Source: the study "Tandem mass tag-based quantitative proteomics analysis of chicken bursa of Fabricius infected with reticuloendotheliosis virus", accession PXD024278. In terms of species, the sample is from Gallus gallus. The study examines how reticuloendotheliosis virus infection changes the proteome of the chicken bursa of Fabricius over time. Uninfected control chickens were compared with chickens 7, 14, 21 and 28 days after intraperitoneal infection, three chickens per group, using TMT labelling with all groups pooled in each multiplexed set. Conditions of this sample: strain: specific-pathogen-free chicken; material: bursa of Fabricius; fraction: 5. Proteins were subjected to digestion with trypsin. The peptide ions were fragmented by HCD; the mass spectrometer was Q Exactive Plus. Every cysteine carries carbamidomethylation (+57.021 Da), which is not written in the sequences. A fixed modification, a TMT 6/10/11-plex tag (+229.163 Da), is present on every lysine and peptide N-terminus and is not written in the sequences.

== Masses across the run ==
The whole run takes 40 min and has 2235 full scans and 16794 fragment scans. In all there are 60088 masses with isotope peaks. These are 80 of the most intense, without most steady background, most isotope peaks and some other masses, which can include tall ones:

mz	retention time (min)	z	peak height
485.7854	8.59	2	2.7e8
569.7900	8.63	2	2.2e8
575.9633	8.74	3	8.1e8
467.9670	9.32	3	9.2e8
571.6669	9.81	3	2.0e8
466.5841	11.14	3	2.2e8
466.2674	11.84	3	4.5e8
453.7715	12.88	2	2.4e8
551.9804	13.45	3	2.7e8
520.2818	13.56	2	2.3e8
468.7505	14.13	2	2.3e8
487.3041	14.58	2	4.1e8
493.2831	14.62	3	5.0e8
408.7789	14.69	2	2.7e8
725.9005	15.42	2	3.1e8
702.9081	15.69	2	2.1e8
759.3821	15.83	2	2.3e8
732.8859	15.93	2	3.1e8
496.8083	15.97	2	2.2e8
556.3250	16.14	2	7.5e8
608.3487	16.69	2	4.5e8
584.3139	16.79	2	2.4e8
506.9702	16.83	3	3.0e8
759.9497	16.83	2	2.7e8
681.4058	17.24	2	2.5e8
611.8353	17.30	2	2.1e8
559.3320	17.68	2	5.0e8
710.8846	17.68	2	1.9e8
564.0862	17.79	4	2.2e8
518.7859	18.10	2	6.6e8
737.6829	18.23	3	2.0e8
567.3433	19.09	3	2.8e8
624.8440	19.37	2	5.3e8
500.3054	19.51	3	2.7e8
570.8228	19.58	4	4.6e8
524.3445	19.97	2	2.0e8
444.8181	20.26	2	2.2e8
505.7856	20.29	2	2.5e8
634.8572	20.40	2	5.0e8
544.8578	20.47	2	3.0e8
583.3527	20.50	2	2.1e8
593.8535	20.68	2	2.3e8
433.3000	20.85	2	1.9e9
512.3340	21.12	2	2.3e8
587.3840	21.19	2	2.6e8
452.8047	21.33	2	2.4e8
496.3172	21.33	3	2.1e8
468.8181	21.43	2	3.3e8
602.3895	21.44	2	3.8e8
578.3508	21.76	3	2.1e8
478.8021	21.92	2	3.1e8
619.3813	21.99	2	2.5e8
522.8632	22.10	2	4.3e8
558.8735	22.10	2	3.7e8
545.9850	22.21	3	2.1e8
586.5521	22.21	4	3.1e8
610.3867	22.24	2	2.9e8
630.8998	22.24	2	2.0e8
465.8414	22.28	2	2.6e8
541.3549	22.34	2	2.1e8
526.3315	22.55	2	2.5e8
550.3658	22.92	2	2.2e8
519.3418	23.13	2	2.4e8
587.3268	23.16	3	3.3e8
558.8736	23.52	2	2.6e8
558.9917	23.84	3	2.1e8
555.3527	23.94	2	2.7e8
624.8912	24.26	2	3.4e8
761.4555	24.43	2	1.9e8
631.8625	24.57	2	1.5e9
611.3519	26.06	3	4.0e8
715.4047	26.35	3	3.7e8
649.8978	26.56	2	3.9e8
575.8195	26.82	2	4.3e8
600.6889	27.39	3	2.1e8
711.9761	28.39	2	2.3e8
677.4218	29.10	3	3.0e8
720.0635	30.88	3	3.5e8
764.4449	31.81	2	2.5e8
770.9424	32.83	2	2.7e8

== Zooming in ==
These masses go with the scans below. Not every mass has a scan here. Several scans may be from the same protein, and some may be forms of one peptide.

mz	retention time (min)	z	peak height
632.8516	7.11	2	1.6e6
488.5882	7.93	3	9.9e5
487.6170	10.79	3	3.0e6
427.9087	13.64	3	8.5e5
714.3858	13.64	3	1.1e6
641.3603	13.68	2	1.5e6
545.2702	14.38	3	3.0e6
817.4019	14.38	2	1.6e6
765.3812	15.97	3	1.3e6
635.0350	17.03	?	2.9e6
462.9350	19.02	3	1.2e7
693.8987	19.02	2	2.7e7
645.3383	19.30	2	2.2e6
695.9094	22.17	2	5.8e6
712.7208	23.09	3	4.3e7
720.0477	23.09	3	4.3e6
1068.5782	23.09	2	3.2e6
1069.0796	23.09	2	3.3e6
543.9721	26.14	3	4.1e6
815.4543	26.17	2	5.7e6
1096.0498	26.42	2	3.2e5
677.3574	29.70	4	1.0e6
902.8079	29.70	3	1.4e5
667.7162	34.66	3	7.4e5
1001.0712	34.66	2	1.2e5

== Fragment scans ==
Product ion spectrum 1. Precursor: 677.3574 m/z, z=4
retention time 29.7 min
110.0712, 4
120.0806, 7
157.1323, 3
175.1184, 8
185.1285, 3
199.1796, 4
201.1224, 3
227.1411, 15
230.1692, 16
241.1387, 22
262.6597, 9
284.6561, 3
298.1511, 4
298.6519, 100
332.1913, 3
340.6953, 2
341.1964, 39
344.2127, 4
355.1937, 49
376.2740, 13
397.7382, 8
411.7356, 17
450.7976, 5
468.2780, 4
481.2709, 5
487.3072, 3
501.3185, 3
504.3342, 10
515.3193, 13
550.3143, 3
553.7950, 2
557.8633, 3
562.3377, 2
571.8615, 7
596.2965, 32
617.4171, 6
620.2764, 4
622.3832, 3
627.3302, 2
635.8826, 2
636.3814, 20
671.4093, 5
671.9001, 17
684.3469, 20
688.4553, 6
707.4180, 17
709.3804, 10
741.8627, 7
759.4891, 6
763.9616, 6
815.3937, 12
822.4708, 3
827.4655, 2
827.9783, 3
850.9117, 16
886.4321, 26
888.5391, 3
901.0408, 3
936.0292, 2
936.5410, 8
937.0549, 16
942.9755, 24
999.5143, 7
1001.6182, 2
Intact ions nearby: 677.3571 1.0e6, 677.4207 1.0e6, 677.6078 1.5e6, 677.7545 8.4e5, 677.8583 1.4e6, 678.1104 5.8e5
Proposed peptide: GGHDIILAAFDNFKEVCGER 99%
Identified fragments:
110.07 → H immonium
120.08 → F immonium
157.13 → int. LA-CO
175.12 → y1+
185.13 → int. LA
230.17 → intact tag
241.14 → b3++
298.65 → b4++
344.21 → b2+
355.19 → b5++
411.74 → b6++
468.28 → b7++
481.27 → b3+
487.31 → int. KE
553.80 → y7++
596.30 → b4+
620.28 → y5+
627.33 → y8++
684.35 → y9++
709.38 → b5+
741.86 → y10++
815.39 → y11++
822.47 → b6+
850.91 → y12++
886.43 → y13++
942.98 → y14++
999.51 → y15++
Likely also present: AKLEELEAALQK (3+, m/z 677.42): y1+ 376.27, y2+ 504.33, y3+ 617.42, y4+ 688.46, y5+ 759.49, y7+ 1001.62

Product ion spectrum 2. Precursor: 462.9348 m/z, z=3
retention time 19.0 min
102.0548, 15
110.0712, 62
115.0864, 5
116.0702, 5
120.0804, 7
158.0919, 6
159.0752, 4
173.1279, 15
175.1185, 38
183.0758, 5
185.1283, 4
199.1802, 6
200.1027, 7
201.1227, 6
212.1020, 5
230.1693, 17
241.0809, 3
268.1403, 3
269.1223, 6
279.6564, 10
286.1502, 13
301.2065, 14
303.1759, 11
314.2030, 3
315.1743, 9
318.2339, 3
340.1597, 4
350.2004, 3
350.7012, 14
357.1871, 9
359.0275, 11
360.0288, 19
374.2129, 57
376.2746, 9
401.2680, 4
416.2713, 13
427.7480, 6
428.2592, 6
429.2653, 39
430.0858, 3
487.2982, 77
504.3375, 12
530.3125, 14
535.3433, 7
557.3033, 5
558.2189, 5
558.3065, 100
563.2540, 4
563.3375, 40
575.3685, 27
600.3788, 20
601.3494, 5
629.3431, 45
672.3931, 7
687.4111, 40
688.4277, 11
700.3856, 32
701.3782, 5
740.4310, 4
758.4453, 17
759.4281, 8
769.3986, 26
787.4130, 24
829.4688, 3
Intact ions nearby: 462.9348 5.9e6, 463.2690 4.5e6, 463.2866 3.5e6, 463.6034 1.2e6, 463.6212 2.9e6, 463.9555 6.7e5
Proposed peptide: AQEAASLIAQR 99%
Identified fragments:
102.05 → E immonium
158.09 → y1-NH3+
159.08 → int. AS
173.13 → int. SL-CO
175.12 → y1+
185.13 → int. IA
200.10 → int. AQ
201.12 → int. SL
230.17 → intact tag
286.15 → y2-NH3+
301.21 → b1+
303.18 → y2+
357.19 → y3-NH3+
374.21 → y3+
401.27 → a2+
429.27 → b2+
487.30 → y4+
530.31 → a3+
558.31 → b3+
600.38 → y5+
601.35 → a4+
629.34 → b4+
687.41 → y6+
700.39 → b5+
740.43 → y7-H2O+
758.45 → y7+
769.40 → b6-H2O+
787.41 → b6+

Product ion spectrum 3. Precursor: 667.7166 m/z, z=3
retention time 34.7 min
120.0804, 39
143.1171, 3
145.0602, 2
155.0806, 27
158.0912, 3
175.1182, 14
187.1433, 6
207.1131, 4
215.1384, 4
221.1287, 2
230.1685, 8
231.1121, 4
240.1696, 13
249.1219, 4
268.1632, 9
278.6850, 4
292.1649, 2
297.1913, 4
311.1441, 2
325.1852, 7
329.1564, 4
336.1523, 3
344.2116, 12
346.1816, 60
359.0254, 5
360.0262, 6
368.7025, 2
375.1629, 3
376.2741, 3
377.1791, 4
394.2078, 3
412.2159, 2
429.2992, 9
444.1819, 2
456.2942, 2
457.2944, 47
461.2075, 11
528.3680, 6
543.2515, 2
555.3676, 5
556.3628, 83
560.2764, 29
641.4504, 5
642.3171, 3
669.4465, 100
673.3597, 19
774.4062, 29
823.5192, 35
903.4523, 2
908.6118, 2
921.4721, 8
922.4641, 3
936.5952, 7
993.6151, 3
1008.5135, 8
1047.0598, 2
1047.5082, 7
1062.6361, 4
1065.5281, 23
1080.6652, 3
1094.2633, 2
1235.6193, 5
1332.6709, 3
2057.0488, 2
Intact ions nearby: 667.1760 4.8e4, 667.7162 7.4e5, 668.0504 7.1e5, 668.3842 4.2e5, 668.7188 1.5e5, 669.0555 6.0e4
Proposed peptide: NLVLPGIGSFTIVDGNR 99%
Identified fragments:
120.08 → F immonium
145.06 → int. GS
155.08 → int. PG
158.09 → y1-NH3+
175.12 → y1+
187.14 → int. TI-CO
215.14 → int. TI
221.13 → int. FT-CO
230.17 → intact tag
231.11 → int. FT-H2O
249.12 → int. FT
268.16 → int. LPG
325.19 → int. PGIG
329.16 → y3-NH3+
336.15 → int. SFT
344.21 → b1+
346.18 → y3+
412.22 → int. PGIGS
429.30 → a2+
444.18 → y4-NH3+
457.29 → b2+
461.21 → y4+
528.37 → a3+
543.25 → y5-NH3+
556.36 → b3+
560.28 → y5+
641.45 → a4+
669.45 → b4+
673.36 → y6+
774.41 → y7+
823.52 → b6+
908.61 → a7+
921.47 → y8+
936.60 → b7+
993.62 → b8+
1008.51 → y9+
1047.51 → y10-H2O+
1062.64 → b9-H2O+
1065.53 → y10+
1080.67 → b9+

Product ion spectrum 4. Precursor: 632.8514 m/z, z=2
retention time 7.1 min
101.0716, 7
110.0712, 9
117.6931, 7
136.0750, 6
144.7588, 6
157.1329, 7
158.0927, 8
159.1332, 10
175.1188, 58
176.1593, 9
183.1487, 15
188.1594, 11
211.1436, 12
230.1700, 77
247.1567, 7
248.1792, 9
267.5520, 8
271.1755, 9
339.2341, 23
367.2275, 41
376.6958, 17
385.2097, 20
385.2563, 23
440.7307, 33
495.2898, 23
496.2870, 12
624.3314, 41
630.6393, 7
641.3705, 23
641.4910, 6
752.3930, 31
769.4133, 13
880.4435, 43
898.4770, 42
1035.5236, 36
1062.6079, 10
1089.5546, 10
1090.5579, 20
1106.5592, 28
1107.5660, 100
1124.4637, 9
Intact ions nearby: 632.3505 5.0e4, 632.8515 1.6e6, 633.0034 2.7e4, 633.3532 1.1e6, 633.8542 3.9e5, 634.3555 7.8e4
Proposed peptide: HQEQQPLR 99%
Identified fragments:
101.07 → Q immonium
110.07 → H immonium
158.09 → y1-NH3+
175.12 → y1+
183.15 → int. PL-CO
211.14 → int. PL
230.17 → intact tag
271.18 → y2-NH3+
339.23 → a1+
367.23 → b1+
376.70 → b4++
385.26 → y3+
440.73 → b5++
495.29 → b2+
496.29 → y4-NH3+
624.33 → b3+
641.37 → y5+
752.39 → b4+
880.44 → b5+
898.48 → y7+

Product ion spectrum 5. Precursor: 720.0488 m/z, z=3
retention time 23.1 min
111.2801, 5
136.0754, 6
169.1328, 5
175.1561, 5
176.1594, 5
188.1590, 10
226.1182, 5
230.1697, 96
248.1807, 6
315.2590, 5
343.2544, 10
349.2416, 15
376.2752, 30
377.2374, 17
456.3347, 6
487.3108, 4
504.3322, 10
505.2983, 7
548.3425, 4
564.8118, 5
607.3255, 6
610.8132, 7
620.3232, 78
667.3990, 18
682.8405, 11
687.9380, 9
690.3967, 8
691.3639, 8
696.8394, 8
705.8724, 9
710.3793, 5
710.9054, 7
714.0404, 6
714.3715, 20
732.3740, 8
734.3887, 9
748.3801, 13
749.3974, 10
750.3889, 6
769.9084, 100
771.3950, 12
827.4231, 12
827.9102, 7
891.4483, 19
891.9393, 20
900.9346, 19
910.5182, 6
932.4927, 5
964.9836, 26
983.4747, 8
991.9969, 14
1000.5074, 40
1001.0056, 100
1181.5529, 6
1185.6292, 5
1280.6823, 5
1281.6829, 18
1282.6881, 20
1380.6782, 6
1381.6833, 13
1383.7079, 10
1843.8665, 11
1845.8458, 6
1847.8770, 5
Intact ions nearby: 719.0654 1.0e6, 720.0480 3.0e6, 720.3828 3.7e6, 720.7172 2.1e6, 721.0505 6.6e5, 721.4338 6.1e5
Proposed peptide: unknown

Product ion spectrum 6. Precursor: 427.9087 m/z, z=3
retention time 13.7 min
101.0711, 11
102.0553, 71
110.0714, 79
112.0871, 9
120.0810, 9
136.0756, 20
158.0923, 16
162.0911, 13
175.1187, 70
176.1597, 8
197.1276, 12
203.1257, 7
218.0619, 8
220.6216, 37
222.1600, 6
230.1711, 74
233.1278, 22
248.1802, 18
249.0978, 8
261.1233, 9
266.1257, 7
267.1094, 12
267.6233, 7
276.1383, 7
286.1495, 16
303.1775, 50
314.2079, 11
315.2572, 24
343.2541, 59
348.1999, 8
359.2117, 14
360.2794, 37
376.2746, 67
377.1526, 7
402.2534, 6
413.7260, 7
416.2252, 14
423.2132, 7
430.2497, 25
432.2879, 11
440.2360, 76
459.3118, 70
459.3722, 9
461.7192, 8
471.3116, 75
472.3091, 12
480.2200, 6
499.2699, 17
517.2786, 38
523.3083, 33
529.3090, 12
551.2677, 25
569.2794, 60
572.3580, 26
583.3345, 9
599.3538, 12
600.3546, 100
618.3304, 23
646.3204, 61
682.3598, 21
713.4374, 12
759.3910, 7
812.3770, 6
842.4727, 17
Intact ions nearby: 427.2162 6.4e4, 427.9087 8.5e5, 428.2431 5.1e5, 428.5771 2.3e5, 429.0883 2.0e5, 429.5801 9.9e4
Proposed peptide: IQELEHQR 99%
Identified fragments:
101.07 → Q immonium
102.06 → E immonium
110.07 → H immonium
112.09 → R-NH3 immonium
158.09 → y1-NH3+
175.12 → y1+
220.62 → y3++
230.17 → intact tag
249.10 → int. EH-H2O
266.13 → int. HQ
267.11 → int. EH
276.14 → y4-H2O++
286.15 → y2-NH3+
303.18 → y2+
315.26 → a1+
343.25 → b1+
423.21 → y3-NH3+
440.24 → y3+
461.72 → y7-NH3++
471.31 → b2+
551.27 → y4-H2O+
569.28 → y4+
572.36 → a3+
600.35 → b3+
682.36 → y5+
713.44 → b4+
842.47 → b5+

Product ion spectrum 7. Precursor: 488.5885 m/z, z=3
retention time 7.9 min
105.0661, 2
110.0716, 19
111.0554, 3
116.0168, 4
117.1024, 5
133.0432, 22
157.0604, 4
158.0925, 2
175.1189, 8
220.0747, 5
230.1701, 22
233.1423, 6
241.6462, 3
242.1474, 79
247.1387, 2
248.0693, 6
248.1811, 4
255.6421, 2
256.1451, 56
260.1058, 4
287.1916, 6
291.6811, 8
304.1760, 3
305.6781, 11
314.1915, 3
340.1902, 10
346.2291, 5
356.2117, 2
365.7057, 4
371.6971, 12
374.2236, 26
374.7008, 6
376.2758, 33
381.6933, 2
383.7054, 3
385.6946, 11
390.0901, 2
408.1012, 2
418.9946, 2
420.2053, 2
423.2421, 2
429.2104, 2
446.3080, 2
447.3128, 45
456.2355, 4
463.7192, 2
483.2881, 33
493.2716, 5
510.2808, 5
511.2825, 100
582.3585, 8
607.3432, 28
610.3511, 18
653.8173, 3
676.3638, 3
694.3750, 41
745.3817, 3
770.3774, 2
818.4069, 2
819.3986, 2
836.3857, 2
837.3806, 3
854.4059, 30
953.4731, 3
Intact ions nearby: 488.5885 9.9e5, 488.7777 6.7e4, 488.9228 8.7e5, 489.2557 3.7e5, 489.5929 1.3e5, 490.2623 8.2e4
Proposed peptide: GSHVCSCAK 99%
Identified fragments:
110.07 → H immonium
133.04 → C(cam) immonium
220.07 → int. CS-CO
230.17 → intact tag
247.14 → b3-H2O++
248.07 → int. CS
256.15 → b3++
260.11 → int. VC
287.19 → b1+
304.18 → y3++
305.68 → b4++
346.23 → a2+
356.21 → b2-H2O+
374.22 → b2+
376.28 → y1+
385.69 → b5++
390.09 → int. CSC-H2O
408.10 → int. CSC
420.21 → b6-H2O++
429.21 → b6++
447.31 → y2+
483.29 → a3+
493.27 → b3-H2O+
511.28 → b3+
582.36 → a4+
607.34 → y3+
610.35 → b4+
676.36 → y4-H2O+
694.38 → y4+
770.38 → b5+
837.38 → y5-NH3+
854.41 → y5+
953.47 → y6+

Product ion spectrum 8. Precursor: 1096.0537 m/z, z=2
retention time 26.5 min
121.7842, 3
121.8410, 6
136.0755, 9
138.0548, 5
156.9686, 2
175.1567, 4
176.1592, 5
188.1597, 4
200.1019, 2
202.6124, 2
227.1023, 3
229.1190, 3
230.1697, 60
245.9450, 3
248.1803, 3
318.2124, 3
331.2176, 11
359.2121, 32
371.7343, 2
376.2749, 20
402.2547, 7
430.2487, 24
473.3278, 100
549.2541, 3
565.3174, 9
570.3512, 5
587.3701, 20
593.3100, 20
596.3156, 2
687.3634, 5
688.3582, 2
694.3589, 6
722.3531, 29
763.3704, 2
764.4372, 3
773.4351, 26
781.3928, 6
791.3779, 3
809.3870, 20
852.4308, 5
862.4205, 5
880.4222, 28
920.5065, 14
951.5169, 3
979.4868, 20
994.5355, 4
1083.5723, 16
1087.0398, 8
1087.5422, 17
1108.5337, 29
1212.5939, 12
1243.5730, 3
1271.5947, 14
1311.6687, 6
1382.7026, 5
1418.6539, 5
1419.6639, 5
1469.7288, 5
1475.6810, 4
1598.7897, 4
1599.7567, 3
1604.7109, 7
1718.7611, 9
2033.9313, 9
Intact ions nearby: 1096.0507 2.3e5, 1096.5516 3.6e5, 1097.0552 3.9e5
Proposed peptide: EAYESAVEYFGENPK 99%
Identified fragments:
136.08 → Y immonium
229.12 → int. VE
230.17 → intact tag
331.22 → a1+
359.21 → b1+
376.27 → y1+
402.25 → a2+
430.25 → b2+
473.33 → y2+
565.32 → a3+
570.35 → y3-NH3+
587.37 → y3+
593.31 → b3+
694.36 → a4+
722.35 → b4+
773.44 → y5+
781.39 → a5+
791.38 → b5-H2O+
809.39 → b5+
852.43 → a6+
862.42 → b6-H2O+
880.42 → b6+
920.51 → y6+
979.49 → b7+
1083.57 → y7+
1087.04 → precursor-H2O++
1087.54 → precursor-NH3++
1108.53 → b8+
1212.59 → y8+
1271.59 → b9+
1311.67 → y9+
1382.70 → y10+
1418.65 → b10+
1419.66 → b10+ M+1
1469.73 → y11+
1475.68 → b11+
1598.79 → y12+
1604.71 → b12+
1718.76 → b13+

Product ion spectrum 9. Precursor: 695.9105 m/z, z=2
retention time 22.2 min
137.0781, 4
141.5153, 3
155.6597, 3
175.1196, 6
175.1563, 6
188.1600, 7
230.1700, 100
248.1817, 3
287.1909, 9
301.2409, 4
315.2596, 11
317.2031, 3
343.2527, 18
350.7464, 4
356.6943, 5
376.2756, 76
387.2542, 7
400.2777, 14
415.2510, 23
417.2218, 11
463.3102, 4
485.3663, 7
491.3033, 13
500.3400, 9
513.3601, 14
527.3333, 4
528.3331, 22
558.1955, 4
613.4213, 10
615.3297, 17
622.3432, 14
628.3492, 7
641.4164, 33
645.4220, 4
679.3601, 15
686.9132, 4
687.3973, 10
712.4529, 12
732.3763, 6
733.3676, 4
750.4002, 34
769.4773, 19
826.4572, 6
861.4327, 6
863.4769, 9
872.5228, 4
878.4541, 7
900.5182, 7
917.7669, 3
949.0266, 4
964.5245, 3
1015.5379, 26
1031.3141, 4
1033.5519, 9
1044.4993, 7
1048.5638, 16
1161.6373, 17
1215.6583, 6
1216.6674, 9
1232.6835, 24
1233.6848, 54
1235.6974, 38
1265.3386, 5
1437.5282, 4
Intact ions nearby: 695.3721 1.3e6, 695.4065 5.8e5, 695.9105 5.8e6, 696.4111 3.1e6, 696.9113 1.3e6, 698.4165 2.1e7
Proposed peptide: LGLQQMDK 55%; alternatively GQLIAGMDK 30%
The evidence is split between these peptides.
Identified fragments (top candidate):
230.17 → intact tag
315.26 → a1+
343.25 → b1+
376.28 → y1+
400.28 → b2+
485.37 → a3+
491.30 → y2+
513.36 → b3+
613.42 → a4+
622.34 → y3+
641.42 → b4+
687.40 → precursor-NH3++
733.37 → y4-NH3+
750.40 → y4+
769.48 → b5+
861.43 → y5-NH3+
872.52 → a6+
878.45 → y5+
900.52 → b6+
1015.54 → b7+
1048.56 → y7+

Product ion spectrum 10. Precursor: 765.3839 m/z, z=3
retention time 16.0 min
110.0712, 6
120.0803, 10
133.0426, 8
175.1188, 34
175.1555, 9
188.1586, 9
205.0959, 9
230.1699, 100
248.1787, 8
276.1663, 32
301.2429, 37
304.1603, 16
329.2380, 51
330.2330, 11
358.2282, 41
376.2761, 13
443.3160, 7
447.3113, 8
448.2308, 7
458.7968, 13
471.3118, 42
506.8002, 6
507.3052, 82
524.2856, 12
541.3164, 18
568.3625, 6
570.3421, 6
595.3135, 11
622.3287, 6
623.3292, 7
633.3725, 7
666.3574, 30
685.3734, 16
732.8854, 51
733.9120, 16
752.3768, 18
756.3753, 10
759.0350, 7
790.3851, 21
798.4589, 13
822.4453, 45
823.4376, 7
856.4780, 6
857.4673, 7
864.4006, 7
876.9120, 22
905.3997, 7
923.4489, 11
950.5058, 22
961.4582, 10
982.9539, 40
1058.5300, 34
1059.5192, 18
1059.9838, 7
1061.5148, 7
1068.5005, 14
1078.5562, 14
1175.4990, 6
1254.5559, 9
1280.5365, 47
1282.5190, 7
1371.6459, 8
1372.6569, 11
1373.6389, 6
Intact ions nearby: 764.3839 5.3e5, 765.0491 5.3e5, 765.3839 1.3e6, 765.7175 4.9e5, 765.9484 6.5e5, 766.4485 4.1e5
Proposed peptide: VPDKN(deam)SCQDVNECLR as its M+1 isotope 90%
Identified fragments:
133.04 → C(cam) immonium
175.12 → y1+
230.17 → intact tag
301.24 → a1+
329.24 → b1+
448.23 → y3+
507.31 → b5++
541.32 → b3+
570.34 → int. PDK
622.33 → b7-NH3++
685.37 → int. PDKN(deam)
752.38 → b9++
759.04 → precursor-H2O+++
790.39 → y6+
876.91 → y12++
905.40 → y7+
923.45 → b12++
982.95 → y14++
1175.50 → y9-H2O+
1280.54 → y10+

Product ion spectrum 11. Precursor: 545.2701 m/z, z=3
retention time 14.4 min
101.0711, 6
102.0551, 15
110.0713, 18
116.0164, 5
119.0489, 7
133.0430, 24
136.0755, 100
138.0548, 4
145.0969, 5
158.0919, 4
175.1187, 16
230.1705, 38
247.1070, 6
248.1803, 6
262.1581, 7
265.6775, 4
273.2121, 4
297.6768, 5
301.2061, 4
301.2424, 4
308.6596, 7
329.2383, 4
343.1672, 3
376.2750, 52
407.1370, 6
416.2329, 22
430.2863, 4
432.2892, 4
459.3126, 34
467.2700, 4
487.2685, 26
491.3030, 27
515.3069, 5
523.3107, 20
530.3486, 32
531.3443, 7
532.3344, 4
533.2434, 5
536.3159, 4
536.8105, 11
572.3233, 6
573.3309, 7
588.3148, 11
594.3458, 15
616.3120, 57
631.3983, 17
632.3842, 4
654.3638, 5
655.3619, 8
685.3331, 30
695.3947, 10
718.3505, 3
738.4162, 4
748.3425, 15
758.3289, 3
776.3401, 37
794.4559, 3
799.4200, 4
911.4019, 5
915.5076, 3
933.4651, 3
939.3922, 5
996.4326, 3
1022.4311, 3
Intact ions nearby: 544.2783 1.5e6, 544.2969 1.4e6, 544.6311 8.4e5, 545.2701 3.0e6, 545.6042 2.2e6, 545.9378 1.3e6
Proposed peptide: ADAECYTAM(ox)K 99%
Identified fragments:
102.06 → E immonium
133.04 → C(cam) immonium
136.08 → Y immonium
230.17 → intact tag
262.16 → y2++
265.68 → y3-CH4SO++
273.21 → a1+
297.68 → y3++
301.21 → b1+
376.28 → y1+
416.23 → b2+
459.31 → y2-CH4SO+
487.27 → b3+
523.31 → y2+
530.35 → y3-CH4SO+
588.31 → a4+
594.35 → y3+
616.31 → b4+
631.40 → y4-CH4SO+
695.39 → y4+
748.34 → a5+
758.33 → b5-H2O+
776.34 → b5+
794.46 → y5-CH4SO+

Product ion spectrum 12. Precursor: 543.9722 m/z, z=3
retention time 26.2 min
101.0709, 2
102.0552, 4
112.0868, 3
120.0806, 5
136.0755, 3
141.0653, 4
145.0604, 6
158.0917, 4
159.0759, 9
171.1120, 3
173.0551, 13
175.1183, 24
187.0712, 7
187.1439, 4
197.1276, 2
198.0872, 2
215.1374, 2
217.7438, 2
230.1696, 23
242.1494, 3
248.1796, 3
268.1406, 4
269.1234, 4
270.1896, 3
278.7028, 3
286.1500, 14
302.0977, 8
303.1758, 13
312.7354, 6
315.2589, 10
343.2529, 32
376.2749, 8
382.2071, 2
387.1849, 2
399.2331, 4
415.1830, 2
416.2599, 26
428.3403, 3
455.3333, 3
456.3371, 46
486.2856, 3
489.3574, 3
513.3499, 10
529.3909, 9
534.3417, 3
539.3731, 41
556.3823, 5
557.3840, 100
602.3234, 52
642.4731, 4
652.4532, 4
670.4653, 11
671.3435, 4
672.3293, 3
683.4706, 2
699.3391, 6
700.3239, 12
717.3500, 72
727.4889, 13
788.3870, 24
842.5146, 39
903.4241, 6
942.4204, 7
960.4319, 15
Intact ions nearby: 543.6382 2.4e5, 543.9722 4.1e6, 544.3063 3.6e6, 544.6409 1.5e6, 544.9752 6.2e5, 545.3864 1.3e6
Proposed peptide: LLTIGDAN(deam)GEIQR 99%
Identified fragments:
101.07 → Q immonium
102.06 → E immonium
112.09 → R-NH3 immonium
145.06 → int. GD-CO
158.09 → y1-NH3+
159.08 → int. DA-CO
171.11 → int. IG
173.06 → int. GD
175.12 → y1+
187.07 → int. DA
187.14 → int. LT-CO
197.13 → int. LT-H2O
215.14 → int. LT
230.17 → intact tag
242.15 → int. IQ
286.15 → y2-NH3+
302.10 → int. DAN(deam)
303.18 → y2+
315.26 → a1+
343.25 → b1+
387.18 → int. TIGD
399.23 → y3-NH3+
415.18 → int. N(deam)GEI
416.26 → y3+
428.34 → a2+
456.34 → b2+
529.39 → a3+
539.37 → b3-H2O+
557.38 → b3+
602.32 → y5+
642.47 → a4+
652.45 → b4-H2O+
670.47 → b4+
699.34 → y6-H2O+
700.32 → y6-NH3+
717.35 → y6+
727.49 → b5+
788.39 → y7+
842.51 → b6+
942.42 → y9-H2O+
960.43 → y9+

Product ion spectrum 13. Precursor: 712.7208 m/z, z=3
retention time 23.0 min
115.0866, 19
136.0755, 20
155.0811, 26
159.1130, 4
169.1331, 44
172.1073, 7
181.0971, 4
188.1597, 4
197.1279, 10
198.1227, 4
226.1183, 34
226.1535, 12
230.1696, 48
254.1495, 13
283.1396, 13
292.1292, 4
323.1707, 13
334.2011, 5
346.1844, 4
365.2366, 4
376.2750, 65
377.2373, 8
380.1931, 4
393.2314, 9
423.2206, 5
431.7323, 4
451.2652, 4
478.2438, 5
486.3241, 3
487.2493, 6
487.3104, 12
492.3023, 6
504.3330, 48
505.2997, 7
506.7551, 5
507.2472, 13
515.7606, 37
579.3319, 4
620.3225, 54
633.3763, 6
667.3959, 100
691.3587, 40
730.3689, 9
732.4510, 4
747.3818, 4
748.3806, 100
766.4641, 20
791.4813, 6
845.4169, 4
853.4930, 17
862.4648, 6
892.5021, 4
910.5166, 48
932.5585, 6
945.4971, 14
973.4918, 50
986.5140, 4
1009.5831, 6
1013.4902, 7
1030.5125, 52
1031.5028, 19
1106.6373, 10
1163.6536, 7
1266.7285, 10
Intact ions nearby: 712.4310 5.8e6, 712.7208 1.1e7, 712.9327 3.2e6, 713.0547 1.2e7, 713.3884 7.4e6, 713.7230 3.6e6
Proposed peptide: FQDAGPQGPVGSVYQK 99%
Identified fragments:
136.08 → Y immonium
155.08 → int. GP
169.13 → int. PV-CO
197.13 → int. PV
198.12 → int. PQ-CO
226.12 → int. PQ
230.17 → intact tag
254.15 → int. GPV
283.14 → int. GPQ
292.13 → int. YQ
334.20 → y3++
376.28 → y1+
377.24 → b1+
380.19 → int. PQGP
486.32 → y2-H2O+
487.31 → y2-NH3+
504.33 → y2+
505.30 → b2+
620.32 → b3+
667.40 → y3+
691.36 → b4+
730.37 → b5-H2O+
748.38 → b5+
766.46 → y4+
853.49 → y5+
892.50 → y6-H2O+
910.52 → y6+
945.50 → a7+
973.49 → b7+
1009.58 → y7+
1013.49 → b8-NH3+
1030.51 → b8+
1106.64 → y8+
1163.65 → y9+

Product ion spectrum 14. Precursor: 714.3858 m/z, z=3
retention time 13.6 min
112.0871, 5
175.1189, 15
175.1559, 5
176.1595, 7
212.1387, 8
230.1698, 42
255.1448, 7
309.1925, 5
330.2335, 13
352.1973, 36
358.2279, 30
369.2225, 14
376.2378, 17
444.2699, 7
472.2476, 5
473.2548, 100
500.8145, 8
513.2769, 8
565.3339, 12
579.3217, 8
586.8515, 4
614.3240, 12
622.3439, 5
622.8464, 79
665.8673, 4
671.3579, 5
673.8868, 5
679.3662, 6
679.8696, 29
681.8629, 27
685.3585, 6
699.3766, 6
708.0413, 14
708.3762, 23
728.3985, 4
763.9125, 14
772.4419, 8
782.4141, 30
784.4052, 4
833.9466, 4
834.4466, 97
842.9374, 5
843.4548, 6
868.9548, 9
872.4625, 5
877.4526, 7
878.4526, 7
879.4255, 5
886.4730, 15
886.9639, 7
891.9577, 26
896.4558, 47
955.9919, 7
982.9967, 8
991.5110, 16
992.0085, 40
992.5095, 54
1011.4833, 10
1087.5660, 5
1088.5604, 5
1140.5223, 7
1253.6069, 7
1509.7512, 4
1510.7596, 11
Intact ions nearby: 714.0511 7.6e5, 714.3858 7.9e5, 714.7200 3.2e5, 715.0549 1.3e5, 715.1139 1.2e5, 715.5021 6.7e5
Proposed peptide: QN(deam)GKLEDNPATGSPPR as its M+1 isotope 90%
Identified fragments:
112.09 → R-NH3 immonium
175.12 → y1+
230.17 → intact tag
255.14 → y2-NH3+
330.23 → a1+
352.20 → y3-NH3+
358.23 → b1+
369.22 → y3+
444.27 → b4++
473.25 → b2+
500.81 → b5++
513.28 → y5+
565.33 → b6++
614.32 → y6+
622.85 → b7++
671.36 → b8-NH3++
679.87 → b8++
685.36 → y7+
708.04 → precursor-H2O+++
708.38 → precursor-NH3+++
728.40 → b9++
763.91 → b10++
782.41 → y8+
833.95 → b12-H2O++
834.45 → y14++
877.45 → b13-H2O++
878.45 → y9-H2O+
879.43 → y9-NH3+
891.96 → y15++
896.46 → y9+
1011.48 → y10+
1140.52 → y11+
1253.61 → y12+

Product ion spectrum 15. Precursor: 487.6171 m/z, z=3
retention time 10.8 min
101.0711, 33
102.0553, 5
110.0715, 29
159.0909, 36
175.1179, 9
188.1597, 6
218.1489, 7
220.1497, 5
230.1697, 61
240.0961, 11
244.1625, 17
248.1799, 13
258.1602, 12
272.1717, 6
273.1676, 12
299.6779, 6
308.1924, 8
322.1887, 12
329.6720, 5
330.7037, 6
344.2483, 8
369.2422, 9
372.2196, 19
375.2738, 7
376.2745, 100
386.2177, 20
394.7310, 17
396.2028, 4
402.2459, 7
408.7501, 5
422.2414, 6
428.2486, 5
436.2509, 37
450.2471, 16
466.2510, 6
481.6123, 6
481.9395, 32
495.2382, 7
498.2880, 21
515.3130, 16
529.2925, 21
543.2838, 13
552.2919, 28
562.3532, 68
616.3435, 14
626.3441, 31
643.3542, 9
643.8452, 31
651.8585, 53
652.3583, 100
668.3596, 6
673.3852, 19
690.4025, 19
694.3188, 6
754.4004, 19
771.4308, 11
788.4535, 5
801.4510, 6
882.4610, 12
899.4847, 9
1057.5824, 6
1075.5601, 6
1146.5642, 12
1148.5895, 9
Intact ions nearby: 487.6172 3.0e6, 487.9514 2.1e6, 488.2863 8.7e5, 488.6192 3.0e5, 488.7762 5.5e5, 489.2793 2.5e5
Proposed peptide: REQQQWK 99%
Identified fragments:
101.07 → Q immonium
102.06 → E immonium
159.09 → W immonium
230.17 → intact tag
258.16 → b2++
273.17 → y2-NH3++
322.19 → b3++
376.27 → y1+
386.22 → b4++
450.25 → b5++
481.61 → precursor-H2O+++
481.94 → precursor-NH3+++
498.29 → b2-NH3+
515.31 → b2+
543.28 → b6++
562.35 → y2+
626.34 → b3-NH3+
673.39 → y3-NH3+
690.40 → y3+
754.40 → b4-NH3+
771.43 → b4+
801.45 → y4-NH3+
882.46 → b5-NH3+
899.48 → b5+
1075.56 → y6+

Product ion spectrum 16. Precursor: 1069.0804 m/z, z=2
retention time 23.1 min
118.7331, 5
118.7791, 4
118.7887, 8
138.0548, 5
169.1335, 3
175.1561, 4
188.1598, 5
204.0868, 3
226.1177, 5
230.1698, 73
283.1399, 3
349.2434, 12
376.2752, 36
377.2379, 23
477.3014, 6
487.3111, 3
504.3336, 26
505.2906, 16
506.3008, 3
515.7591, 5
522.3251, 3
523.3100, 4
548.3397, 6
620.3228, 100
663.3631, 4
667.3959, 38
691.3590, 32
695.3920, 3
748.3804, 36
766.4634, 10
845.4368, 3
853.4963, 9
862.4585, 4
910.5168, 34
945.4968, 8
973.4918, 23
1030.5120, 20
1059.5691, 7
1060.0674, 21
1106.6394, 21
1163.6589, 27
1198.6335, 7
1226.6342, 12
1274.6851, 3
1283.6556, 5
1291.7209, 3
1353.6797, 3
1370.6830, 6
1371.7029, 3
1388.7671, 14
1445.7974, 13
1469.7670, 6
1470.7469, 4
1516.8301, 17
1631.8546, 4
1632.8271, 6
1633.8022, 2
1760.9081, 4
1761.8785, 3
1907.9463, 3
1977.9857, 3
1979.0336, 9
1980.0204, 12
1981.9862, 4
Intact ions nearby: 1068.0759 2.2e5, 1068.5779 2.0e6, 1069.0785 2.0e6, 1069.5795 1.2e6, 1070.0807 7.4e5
Proposed peptide: FQDAGPQGPVGSVYQK as its M+1 isotope 99%
Identified fragments:
226.12 → int. PQ
230.17 → intact tag
283.14 → int. GPQ
349.24 → a1+
376.28 → y1+
377.24 → b1+
477.30 → a2+
487.31 → y2-NH3+
504.33 → y2+
620.32 → b3+
663.36 → a4+
667.40 → y3+
691.36 → b4+
748.38 → b5+
766.46 → y4+
845.44 → b6+
853.50 → y5+
910.52 → y6+
945.50 → a7+
973.49 → b7+
1030.51 → b8+
1059.57 → precursor-H2O++
1060.07 → precursor-NH3++
1106.64 → y8+
1163.66 → y9+
1198.63 → a10+
1226.63 → b10+
1274.69 → y10-NH3+
1283.66 → b11+
1291.72 → y10+
1370.68 → b12+
1388.77 → y11+
1445.80 → y12+
1469.77 → b13+
1516.83 → y13+
1631.85 → y14+
1632.83 → b14+

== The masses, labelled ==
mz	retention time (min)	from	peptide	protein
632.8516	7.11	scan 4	HQEQQPLR	PRMT4
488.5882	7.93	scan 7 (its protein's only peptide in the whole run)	GSHVCSCAK	LRP1 (rests on one peptide)
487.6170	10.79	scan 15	REQQQWK	DBNL
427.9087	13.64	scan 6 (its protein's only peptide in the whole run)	IQELEHQR	RABGAP1L (rests on one peptide)
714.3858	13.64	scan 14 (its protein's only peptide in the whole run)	QN(deam)GKLEDNPATGSPPR as its M+1 isotope	CTDSPL2 (rests on one peptide)
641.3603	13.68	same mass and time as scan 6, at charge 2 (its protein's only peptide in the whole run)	IQELEHQR	RABGAP1L (rests on one peptide)
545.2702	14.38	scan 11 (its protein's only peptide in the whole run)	ADAECYTAM(ox)K	ERLIN2 (rests on one peptide)
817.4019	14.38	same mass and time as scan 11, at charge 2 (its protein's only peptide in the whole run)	ADAECYTAM(ox)K	ERLIN2 (rests on one peptide)
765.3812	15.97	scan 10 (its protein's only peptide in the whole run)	VPDKN(deam)SCQDVNECLR as its M+1 isotope	LRP1 (rests on one peptide)
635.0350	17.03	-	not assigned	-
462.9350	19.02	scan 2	AQEAASLIAQR	DBNL
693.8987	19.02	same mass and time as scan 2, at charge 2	AQEAASLIAQR	DBNL
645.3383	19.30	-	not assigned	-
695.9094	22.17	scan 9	LGLQQMDK (uncertain)	-
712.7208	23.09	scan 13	FQDAGPQGPVGSVYQK	DBNL
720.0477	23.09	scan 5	not assigned	-
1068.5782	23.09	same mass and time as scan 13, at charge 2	FQDAGPQGPVGSVYQK	DBNL
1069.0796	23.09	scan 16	FQDAGPQGPVGSVYQK as its M+1 isotope	DBNL
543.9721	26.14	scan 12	LLTIGDAN(deam)GEIQR	PRMT4
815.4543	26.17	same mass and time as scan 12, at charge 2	LLTIGDAN(deam)GEIQR	PRMT4
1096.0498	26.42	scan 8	EAYESAVEYFGENPK	FMNL1
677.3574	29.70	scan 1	GGHDIILAAFDNFKEVCGER	FMNL1
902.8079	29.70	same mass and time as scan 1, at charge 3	GGHDIILAAFDNFKEVCGER	FMNL1
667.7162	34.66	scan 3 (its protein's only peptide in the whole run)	NLVLPGIGSFTIVDGNR	NAE1 (rests on one peptide)
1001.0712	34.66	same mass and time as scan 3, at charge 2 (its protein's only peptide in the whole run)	NLVLPGIGSFTIVDGNR	NAE1 (rests on one peptide)

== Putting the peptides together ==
- Scans 1 and 8: 2 peptides of Formin like 1 (FMNL1, A0A8V0ZV84). These scans cover residues 387-406 and 1060-1074 of its 1197 residues.
- Scans 2, 13, 15 and 16: 3 peptides of Drebrin like (DBNL, A0A8V0Z2V6). These scans cover residues 149-164, 244-250 and 275-285 of its 454 residues.
- Scans 4 and 12: 2 peptides of Histone-arginine methyltransferase CARM1 (PRMT4, A0A2D3I4C6). These scans cover residues 12-32 of its 580 residues.
- Scans 7 and 10: 2 peptides of Low-density lipoprotein receptor-related protein 1 (LRP1, P98157). These scans cover residues 3814-3828 and 3841-3849 of its 4543 residues.